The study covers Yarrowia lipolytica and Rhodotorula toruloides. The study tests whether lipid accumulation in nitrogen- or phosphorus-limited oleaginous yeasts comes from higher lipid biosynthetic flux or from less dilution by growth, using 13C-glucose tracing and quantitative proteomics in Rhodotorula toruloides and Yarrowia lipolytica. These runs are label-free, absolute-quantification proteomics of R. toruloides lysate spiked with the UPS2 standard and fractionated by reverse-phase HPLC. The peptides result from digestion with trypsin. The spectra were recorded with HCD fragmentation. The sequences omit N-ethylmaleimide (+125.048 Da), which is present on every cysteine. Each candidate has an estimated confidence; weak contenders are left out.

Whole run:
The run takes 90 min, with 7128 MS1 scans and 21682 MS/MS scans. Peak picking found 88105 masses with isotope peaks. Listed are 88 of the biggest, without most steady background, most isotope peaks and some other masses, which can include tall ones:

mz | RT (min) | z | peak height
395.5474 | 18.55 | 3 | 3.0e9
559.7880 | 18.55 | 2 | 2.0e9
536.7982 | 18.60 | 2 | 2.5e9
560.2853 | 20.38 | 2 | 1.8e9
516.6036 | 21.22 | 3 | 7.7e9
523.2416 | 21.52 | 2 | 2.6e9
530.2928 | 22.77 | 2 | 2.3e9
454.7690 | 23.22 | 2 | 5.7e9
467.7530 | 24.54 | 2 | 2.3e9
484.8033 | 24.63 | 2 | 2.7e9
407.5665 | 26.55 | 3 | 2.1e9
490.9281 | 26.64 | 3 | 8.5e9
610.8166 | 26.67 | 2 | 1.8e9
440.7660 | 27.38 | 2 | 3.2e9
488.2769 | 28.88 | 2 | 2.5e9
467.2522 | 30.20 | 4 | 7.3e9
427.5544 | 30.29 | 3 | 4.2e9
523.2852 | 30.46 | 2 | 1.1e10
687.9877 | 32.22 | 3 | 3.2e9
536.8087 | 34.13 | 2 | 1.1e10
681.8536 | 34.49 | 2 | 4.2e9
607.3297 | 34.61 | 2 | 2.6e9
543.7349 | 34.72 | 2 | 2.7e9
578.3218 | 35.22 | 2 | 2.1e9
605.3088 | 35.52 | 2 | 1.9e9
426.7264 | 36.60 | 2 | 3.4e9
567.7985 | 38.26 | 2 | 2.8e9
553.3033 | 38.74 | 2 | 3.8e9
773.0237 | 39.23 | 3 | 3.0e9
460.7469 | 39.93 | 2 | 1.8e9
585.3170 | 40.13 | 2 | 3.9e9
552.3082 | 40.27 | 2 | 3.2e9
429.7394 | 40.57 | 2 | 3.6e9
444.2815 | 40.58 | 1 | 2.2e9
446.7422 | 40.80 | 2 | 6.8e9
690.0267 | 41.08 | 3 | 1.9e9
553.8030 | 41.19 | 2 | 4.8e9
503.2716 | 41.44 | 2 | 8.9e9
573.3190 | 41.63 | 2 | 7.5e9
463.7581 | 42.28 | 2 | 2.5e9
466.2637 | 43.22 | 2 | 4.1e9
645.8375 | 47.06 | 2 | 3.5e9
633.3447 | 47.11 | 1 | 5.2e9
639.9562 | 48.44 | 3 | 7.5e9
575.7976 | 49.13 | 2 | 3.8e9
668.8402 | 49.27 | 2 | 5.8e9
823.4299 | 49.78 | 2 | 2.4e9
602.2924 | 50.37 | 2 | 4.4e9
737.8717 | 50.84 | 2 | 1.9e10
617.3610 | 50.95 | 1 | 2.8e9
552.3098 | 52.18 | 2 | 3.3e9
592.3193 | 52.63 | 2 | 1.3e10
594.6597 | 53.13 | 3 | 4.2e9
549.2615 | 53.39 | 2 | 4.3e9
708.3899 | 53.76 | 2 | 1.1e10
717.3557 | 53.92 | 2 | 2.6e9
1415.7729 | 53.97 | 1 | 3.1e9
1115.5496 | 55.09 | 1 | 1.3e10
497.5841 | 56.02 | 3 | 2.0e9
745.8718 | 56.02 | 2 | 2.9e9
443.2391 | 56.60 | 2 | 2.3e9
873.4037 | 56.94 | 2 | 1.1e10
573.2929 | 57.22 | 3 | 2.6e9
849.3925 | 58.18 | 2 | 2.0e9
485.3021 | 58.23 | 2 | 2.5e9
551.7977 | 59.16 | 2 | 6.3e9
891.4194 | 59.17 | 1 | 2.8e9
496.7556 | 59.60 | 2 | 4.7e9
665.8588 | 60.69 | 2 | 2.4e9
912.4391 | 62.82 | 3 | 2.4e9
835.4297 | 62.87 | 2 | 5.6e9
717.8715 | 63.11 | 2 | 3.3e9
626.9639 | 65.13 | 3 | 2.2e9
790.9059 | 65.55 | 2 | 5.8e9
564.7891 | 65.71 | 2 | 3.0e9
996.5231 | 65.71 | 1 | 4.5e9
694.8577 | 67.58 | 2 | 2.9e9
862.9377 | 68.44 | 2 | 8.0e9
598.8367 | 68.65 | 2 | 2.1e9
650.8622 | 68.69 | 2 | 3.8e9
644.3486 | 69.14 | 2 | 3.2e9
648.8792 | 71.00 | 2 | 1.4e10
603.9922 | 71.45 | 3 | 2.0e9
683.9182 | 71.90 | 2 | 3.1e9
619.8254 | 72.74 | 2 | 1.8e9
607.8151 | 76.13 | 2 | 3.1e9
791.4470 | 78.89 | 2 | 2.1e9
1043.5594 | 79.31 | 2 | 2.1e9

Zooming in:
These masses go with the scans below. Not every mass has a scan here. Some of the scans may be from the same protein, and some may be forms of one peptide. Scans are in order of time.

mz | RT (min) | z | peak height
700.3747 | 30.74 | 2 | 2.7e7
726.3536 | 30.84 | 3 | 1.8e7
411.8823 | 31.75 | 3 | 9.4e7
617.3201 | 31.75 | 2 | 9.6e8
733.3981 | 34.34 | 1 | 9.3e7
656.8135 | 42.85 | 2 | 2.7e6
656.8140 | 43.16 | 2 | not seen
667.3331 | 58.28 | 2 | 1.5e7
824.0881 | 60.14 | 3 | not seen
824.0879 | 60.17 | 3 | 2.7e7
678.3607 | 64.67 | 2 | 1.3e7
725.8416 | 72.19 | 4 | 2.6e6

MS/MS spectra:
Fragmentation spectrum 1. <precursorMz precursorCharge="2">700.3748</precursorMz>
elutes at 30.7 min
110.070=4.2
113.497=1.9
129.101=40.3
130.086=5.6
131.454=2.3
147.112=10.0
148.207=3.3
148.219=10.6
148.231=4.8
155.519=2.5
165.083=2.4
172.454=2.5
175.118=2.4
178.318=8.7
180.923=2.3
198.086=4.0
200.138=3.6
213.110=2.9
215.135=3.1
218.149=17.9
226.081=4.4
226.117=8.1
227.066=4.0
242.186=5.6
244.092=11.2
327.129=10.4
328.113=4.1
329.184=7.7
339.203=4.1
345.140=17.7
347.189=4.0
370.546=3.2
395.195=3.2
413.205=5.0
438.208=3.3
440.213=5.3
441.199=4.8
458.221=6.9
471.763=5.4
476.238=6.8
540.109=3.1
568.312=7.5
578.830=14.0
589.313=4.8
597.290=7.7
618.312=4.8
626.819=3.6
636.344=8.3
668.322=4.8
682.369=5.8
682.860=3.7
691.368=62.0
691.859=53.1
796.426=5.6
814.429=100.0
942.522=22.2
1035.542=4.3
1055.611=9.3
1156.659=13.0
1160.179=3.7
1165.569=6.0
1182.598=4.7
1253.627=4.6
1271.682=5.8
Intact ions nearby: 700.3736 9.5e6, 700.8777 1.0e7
Peak assignments:
814.429,y7
691.368,p-H2O++
691.859,p-NH3++
129.101,y1-H2O
942.522,y8
218.149,y2
345.140,b3
578.830,y10++
1156.659,y10
244.092,b2
327.129,b3-H2O
147.112,y1
1055.611,y9
636.344,y11++
226.117,int. PQ
597.290,int. PQIEE
329.184,y3-H2O
568.312,b5-H2O
458.221,b4
476.238,y4
1165.569,b10-NH3
1271.682,y11
130.086,y1-NH3
796.426,y7-H2O
242.186,int. LK
471.763,y8++
440.213,b4-H2O
668.322,int. PQIEEA
618.312,b11-H2O++
441.199,b4-NH3
589.313,y5
1182.598,b10
1253.627,b11
226.081,b2-H2O
1035.542,b9-H2O
339.203,int. PQI
328.113,b3-NH3
347.189,y3
227.066,b2-NH3
200.138,y2-H2O
Suggested sequence: QDTLKPQIEEAK
Estimated confidence: 99%

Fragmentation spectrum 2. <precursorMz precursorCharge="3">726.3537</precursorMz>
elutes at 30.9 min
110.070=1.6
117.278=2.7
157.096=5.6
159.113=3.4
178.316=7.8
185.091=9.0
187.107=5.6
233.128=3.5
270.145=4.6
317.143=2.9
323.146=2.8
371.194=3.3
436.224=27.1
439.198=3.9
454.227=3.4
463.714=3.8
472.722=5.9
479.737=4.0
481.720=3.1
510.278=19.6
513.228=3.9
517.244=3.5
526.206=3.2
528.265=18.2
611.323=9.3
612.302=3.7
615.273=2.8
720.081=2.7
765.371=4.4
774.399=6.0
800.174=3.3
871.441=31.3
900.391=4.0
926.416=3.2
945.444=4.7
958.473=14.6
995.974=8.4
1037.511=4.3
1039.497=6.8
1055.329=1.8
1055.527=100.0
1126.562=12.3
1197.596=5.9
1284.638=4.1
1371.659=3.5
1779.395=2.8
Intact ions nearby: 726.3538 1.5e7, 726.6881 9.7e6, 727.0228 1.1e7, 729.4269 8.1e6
Peak assignments:
1055.527,y9
871.441,y7
436.224,y7++
510.278,y4
528.265,y9++
958.473,y8
1126.562,y10
611.323,y5
185.091,int. PS
995.974,y20++
1039.497,y21++
1197.596,y11
157.096,int. PS-CO
187.107,b2
945.444,y19++
270.145,b3-H2O
765.371,y15++
1037.511,y9-H2O
1284.638,y12
479.737,y8++
1371.659,y13
159.113,a2
371.194,b4-H2O
317.143,int. SASA
110.070,immonium H
Suggested sequence: VSTTTSASASSAAPSPYTPHTR
Estimated confidence: 99%

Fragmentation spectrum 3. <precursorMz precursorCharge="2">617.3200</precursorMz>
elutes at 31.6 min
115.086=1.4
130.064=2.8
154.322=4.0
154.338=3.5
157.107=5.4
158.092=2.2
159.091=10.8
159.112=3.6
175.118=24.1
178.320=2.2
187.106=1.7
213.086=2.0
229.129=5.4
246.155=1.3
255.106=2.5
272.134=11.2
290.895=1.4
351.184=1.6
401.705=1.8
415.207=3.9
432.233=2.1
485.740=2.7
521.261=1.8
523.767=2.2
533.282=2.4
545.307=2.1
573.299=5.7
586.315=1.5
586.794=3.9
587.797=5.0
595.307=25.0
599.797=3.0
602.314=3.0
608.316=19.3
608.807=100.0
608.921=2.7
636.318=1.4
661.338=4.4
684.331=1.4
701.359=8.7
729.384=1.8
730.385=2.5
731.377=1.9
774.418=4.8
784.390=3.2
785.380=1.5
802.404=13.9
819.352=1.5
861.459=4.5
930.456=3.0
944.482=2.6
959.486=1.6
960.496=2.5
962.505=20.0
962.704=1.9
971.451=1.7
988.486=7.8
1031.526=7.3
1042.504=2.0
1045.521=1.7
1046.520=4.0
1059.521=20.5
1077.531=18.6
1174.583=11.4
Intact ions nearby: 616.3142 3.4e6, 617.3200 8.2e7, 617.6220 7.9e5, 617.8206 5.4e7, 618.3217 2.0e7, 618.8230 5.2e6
Peak assignments:
608.807,p-NH3++
175.118,y1
1059.521,b9
962.505,y8
608.316,p-H2O++
1077.531,y9
802.404,b7
272.134,b2
159.091,immonium W
701.359,b6
988.486,b8
1031.526,a9
573.299,b5
229.129,y2-NH3
157.107,y1-H2O
774.418,y6
861.459,y7
661.338,y5
415.207,y3-NH3
784.390,b7-H2O
485.740,b8-H2O++
944.482,y8-H2O
255.106,b2-NH3
533.282,y4
158.092,y1-NH3
432.233,y3
545.307,a5
1042.504,b9-NH3
521.261,b9-H2O++
401.705,b7++
971.451,b8-NH3
351.184,b6++
785.380,b7-NH3
684.331,b6-NH3
246.155,y2
Suggested sequence: RDTSIQTWAR
Estimated confidence: 99%

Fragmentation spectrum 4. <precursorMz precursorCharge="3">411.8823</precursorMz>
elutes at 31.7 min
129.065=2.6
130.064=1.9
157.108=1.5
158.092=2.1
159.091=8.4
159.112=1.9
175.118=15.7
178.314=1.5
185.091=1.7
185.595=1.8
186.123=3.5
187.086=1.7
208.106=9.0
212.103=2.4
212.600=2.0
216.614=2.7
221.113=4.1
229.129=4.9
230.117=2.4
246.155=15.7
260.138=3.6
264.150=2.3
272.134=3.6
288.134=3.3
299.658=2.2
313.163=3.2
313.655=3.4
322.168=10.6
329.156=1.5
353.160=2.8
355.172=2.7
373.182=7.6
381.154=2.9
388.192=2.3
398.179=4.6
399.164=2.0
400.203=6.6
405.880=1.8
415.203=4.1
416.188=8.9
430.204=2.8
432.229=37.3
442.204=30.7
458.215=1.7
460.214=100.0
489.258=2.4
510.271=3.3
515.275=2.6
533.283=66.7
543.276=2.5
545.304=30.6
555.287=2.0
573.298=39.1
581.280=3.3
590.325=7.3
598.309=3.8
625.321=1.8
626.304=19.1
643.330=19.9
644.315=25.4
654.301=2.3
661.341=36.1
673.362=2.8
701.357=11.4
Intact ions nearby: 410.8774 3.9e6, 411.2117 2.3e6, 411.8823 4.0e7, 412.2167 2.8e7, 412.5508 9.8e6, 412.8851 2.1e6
Same neutral mass as scan 3, at another charge and at about the same time. The peaks in common include that scan's b2, b5, b6, y1, y2, y4 and y5.
Peak assignments:
460.214,b4
533.283,y4
573.298,b5
661.341,y5
442.204,b4-H2O
545.304,a5
644.315,y5-NH3
643.330,y5-H2O
175.118,y1
246.155,y2
701.357,b6
322.168,y5-H2O++
208.106,y3-NH3++
159.091,immonium W
373.182,b3
229.129,y2-NH3
415.203,y3-NH3
260.138,int. TW-CO
272.134,b2
288.134,int. TW
673.362,a6
355.172,b3-H2O
515.275,y4-H2O
158.092,y1-NH3
555.287,b5-H2O
405.880,p-H2O+++
157.108,y1-H2O
Suggested sequence: RDTSIQTWAR
Estimated confidence: 99%

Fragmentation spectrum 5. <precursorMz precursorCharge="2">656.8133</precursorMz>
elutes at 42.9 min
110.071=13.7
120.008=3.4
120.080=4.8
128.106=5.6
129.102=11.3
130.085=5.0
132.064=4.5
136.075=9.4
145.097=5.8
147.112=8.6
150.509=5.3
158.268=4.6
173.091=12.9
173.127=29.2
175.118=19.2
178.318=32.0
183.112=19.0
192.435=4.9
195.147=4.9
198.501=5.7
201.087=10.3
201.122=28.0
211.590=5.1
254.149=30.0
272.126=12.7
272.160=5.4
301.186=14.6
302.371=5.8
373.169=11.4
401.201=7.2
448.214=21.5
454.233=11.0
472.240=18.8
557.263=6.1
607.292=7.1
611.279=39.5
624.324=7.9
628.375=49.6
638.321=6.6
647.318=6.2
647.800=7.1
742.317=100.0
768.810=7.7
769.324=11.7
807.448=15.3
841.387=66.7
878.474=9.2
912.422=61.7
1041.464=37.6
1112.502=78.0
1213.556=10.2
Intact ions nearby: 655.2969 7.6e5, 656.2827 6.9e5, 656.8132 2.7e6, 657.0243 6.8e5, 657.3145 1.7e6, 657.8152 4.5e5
Peak assignments:
742.317,y6
1112.502,y10
841.387,y7
912.422,y8
611.279,y5
1041.464,y9
254.149,b3-H2O
173.127,a2
201.122,b2
448.214,y4
175.118,y1
183.112,b2-H2O
472.240,b5
173.091,int. TA
272.126,int. AEA
373.169,int. TAEA
454.233,b5-H2O
201.087,int. AE
1213.556,y11
136.075,immonium Y
401.201,b4
647.800,p-H2O++
145.097,int. TA-CO
272.160,b3
Suggested sequence: VTAEAVMYASDR
Estimated confidence: 99%

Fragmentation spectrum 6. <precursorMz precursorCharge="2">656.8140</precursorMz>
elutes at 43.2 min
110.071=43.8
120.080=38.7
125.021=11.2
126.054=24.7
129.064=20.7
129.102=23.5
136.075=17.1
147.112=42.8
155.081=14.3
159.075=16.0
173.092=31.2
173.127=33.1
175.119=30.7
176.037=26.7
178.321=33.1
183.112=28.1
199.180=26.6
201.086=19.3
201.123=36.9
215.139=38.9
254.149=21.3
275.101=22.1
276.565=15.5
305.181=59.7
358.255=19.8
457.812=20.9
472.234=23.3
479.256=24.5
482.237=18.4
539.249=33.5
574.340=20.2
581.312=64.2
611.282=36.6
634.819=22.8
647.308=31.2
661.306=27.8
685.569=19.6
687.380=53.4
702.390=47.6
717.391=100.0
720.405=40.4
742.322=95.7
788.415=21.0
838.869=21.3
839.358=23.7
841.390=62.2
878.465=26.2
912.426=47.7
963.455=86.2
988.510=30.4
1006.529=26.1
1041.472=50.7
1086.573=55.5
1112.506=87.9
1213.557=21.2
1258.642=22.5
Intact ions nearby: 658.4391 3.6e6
The same precursor as scan 5 and at about the same time. The peaks in common include scan 5's y1, y5, y6, y7, y8, y9, y10 and y11.
Peak assignments:
742.322,y6
1112.506,y10
841.390,y7
1041.472,y9
912.426,y8
201.123,b2
611.282,y5
173.127,a2
175.119,y1
183.112,b2-H2O
254.149,b3-H2O
1213.557,y11
136.075,immonium Y
Suggested sequence: VTAEAVMYASDR
Estimated confidence: 99%

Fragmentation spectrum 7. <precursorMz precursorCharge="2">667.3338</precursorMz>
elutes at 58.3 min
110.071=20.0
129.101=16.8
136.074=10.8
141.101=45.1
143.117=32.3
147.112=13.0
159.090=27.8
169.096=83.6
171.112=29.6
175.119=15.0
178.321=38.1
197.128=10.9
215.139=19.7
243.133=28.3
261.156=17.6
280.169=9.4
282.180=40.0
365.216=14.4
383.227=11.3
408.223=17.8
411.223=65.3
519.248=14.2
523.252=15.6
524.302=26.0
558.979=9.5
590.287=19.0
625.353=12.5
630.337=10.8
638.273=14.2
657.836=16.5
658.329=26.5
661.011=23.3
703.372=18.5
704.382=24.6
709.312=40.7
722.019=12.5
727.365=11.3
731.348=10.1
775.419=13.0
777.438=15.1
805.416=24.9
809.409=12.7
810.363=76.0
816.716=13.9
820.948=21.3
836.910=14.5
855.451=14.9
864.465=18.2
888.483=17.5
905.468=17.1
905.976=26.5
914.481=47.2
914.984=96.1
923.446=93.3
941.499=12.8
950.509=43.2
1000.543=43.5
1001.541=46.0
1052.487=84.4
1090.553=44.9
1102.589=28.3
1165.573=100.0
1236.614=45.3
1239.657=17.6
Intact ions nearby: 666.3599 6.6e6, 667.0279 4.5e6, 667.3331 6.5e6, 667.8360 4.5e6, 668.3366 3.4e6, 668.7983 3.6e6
Peak assignments:
1165.573,y10
923.446,y8
1052.487,y9
169.096,b2
810.363,y7
411.223,b4
1236.614,y11
141.101,a2
709.312,y6
282.180,b3
243.133,int. LE
658.329,p-H2O++
524.302,b5
215.139,int. LT
408.223,y3
261.156,y2
129.101,y1-H2O
523.252,y4
638.273,y5
147.112,y1
625.353,b6
383.227,a4
197.128,int. LT-H2O
Suggested sequence: PALELTADDFNK
Estimated confidence: 99%

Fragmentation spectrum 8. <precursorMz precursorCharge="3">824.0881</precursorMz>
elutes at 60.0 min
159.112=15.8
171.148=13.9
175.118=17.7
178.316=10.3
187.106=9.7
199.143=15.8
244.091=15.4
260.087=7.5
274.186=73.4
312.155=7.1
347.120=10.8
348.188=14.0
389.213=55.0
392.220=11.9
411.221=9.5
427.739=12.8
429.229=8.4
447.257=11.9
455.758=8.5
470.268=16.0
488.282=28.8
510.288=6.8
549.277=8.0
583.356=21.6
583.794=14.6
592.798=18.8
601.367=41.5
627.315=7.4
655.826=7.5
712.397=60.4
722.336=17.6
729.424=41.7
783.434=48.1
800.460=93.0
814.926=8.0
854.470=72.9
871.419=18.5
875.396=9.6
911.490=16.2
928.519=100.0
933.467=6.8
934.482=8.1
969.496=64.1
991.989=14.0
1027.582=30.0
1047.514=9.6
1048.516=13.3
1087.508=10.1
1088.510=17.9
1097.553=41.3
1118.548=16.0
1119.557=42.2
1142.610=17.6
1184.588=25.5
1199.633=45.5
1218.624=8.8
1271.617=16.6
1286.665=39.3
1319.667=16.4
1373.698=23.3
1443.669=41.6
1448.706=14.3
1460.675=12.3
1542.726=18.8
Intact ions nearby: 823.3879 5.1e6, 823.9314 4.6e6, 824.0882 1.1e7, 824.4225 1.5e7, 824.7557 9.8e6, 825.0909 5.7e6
Peak assignments:
928.519,y8
800.460,y7
274.186,y2
854.470,b8
969.496,b9
712.397,b6
389.213,y3
783.434,b7
1199.633,y11
729.424,y6
1443.669,b14
601.367,y5
1097.553,b10
1286.665,y12
1027.582,y9
488.282,y4
1184.588,b11
1373.698,y13
583.356,b5
592.798,b11++
1542.726,b15
871.419,b17++
175.118,y1
722.336,b14++
1142.610,y10
1271.617,b12
911.490,y8-NH3
470.268,b4
244.091,int. DQ
583.794,b11-H2O++
991.989,b19++
348.188,b6-NH3++
427.739,b8++
392.220,b7++
347.120,int. SSGD
455.758,y8-H2O++
549.277,b10++
260.087,int. SGD
Suggested sequence: RLAELEAADQSSGDVQAQLVDVR
Estimated confidence: 99%

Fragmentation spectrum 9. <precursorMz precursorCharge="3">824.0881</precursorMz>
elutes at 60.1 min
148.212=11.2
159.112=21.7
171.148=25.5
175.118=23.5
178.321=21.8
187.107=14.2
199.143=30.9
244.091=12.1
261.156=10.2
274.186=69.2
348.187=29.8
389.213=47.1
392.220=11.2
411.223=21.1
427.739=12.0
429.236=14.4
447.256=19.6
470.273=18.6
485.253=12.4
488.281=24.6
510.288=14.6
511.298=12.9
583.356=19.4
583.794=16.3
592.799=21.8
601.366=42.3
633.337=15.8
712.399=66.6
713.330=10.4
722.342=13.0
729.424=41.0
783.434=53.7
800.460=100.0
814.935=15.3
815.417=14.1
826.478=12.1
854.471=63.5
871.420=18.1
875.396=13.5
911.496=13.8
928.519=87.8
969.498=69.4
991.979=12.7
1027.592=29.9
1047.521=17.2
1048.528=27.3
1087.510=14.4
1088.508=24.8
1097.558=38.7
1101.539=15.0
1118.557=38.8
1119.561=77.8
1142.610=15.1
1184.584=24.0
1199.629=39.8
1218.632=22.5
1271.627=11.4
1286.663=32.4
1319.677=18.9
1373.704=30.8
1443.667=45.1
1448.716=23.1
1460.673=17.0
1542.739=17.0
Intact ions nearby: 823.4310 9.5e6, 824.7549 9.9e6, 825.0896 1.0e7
The same precursor as scan 8 and at about the same time. The peaks in common include that scan's y6, y7, y8, y9, y10, y11, y12 and y13.
Peak assignments:
800.460,y7
928.519,y8
969.498,b9
274.186,y2
712.399,b6
854.471,b8
783.434,b7
389.213,y3
1443.667,b14
601.366,y5
729.424,y6
1199.629,y11
1097.558,b10
1286.663,y12
1373.704,y13
1027.592,y9
348.187,b6-NH3++
488.281,y4
1184.584,b11
175.118,y1
592.799,b11++
583.356,b5
470.273,b4
871.420,b17++
1542.739,b15
583.794,b11-H2O++
1142.610,y10
911.496,y8-NH3
722.342,b14++
485.253,b9++
826.478,a8
244.091,int. DQ
427.739,b8++
1271.627,b12
392.220,b7++
713.330,b14-H2O++
Suggested sequence: RLAELEAADQSSGDVQAQLVDVR
Estimated confidence: 99%

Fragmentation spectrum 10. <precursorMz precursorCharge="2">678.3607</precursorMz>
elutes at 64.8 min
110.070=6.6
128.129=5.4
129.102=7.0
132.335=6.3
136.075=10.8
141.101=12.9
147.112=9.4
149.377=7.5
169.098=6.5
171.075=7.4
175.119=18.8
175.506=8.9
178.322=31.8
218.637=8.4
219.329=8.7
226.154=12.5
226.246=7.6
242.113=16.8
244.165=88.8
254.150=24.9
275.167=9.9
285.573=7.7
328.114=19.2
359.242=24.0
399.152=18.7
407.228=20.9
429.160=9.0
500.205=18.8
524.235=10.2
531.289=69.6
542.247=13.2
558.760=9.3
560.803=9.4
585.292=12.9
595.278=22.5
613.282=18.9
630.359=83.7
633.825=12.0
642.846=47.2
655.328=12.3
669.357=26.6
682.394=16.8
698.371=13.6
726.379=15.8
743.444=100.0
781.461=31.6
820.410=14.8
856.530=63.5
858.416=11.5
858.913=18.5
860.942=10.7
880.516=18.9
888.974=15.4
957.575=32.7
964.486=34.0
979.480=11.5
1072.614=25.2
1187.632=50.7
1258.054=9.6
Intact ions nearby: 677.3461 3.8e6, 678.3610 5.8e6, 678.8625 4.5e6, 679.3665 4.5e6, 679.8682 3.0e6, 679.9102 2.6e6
Peak assignments:
743.444,y7
630.359,y6
531.289,y5
856.530,y8
1187.632,y11
642.846,y12++
957.575,y9
669.357,p-H2O++
1072.614,y10
359.242,y3
595.278,b6-H2O
328.114,int. PDD
613.282,b6
175.119,y1
500.205,b5
399.152,b4
726.379,b7
698.371,a7
542.247,int. PDDTL
585.292,a6
141.101,a2
655.328,int. PDDTLI
979.480,b10-H2O
429.160,int. PDDT
169.098,b2
Suggested sequence: APDDTLIVGDALR
Estimated confidence: 99%

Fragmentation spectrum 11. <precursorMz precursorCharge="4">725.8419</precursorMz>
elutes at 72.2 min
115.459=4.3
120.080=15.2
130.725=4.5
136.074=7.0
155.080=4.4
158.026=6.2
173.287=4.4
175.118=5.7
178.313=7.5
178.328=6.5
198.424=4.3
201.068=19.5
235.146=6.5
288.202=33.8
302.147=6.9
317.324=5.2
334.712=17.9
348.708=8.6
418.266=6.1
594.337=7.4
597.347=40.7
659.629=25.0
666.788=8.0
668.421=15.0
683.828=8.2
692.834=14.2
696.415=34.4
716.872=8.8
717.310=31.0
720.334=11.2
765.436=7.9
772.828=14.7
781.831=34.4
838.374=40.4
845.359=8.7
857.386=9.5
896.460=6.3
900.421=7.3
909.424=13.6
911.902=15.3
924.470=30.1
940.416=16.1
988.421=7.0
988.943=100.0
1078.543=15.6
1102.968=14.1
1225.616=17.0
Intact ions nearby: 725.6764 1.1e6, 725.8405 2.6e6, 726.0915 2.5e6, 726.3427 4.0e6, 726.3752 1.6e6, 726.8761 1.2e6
Peak assignments:
988.943,y17++
597.347,b5
838.374,y14++
781.831,y13++
696.415,b6
288.202,y2
717.310,y12++
924.470,b7
659.629,y17+++
1225.616,b10
940.416,y16++
1078.543,b9
911.902,y15++
120.080,immonium F
668.421,a6
772.828,y13-H2O++
1102.968,y18++
909.424,b23+++
720.334,y6
857.386,y7
348.708,b6++
666.788,y11++
988.421,y8
302.147,int. PGF
175.118,y1
155.080,int. PG
Suggested sequence: IRVNNVCPGFIETDQTMHMDADLR
Estimated confidence: 99%

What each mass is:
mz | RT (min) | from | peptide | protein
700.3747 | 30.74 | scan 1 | QDTLKPQIEEAK | Ubiquitin carboxyl-terminal hydrolase (A0A0K3CFT2)
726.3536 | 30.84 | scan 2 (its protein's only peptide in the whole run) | VSTTTSASASSAAPSPYTPHTR | Vacuolar assembling/sorting protein VPS16 (A0A0K3C891) (rests on one peptide)
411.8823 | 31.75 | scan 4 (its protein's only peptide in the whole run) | RDTSIQTWAR | NADH dehydrogenase [ubiquinone] 1 beta subcomplex subunit 11, mitochondrial (A0A061AWL8) (rests on one peptide)
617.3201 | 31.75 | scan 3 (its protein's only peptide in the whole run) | RDTSIQTWAR | NADH dehydrogenase [ubiquinone] 1 beta subcomplex subunit 11, mitochondrial (A0A061AWL8) (rests on one peptide)
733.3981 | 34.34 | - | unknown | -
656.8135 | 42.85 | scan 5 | VTAEAVMYASDR | DNA damage-binding protein 1 (A0A2S9ZYH5)
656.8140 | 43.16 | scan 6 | VTAEAVMYASDR | DNA damage-binding protein 1 (A0A2S9ZYH5)
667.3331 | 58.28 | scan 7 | PALELTADDFNK | BY PROTMAP: gi|647402115|emb|CDR48423.1| RHTO0S17e03268g1_1 [Rhodosporidium toruloides] (A0A0K3CT05)
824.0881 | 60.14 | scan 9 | RLAELEAADQSSGDVQAQLVDVR | Ubiquitin carboxyl-terminal hydrolase (A0A0K3CFT2)
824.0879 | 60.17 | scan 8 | RLAELEAADQSSGDVQAQLVDVR | Ubiquitin carboxyl-terminal hydrolase (A0A0K3CFT2)
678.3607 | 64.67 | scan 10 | APDDTLIVGDALR | DNA damage-binding protein 1 (A0A2S9ZYH5)
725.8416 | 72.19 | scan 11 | IRVNNVCPGFIETDQTMHMDADLR | BY PROTMAP: gi|647402115|emb|CDR48423.1| RHTO0S17e03268g1_1 [Rhodosporidium toruloides] (A0A0K3CT05)

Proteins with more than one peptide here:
- Scans 1, 8 and 9: 2 peptides of Ubiquitin carboxyl-terminal hydrolase (FGENESH: predicted gene_6.153, A0A0K3CFT2). These scans cover residues 236-258 and 296-307 of its 328 residues.
- Scans 5, 6 and 10: 2 peptides of DNA damage-binding protein 1 (AAT19DRAFT_10951, A0A2S9ZYH5). These scans cover residues 513-524 and 922-934 of its 1149 residues.
- Scans 7 and 11: 2 peptides of BY PROTMAP: gi|647402115|emb|CDR48423.1| RHTO0S17e03268g1_1 [Rhodosporidium toruloides] (FGENESH: predicted gene_13.17, A0A0K3CT05). These scans cover residues 124-135 and 207-230 of its 277 residues.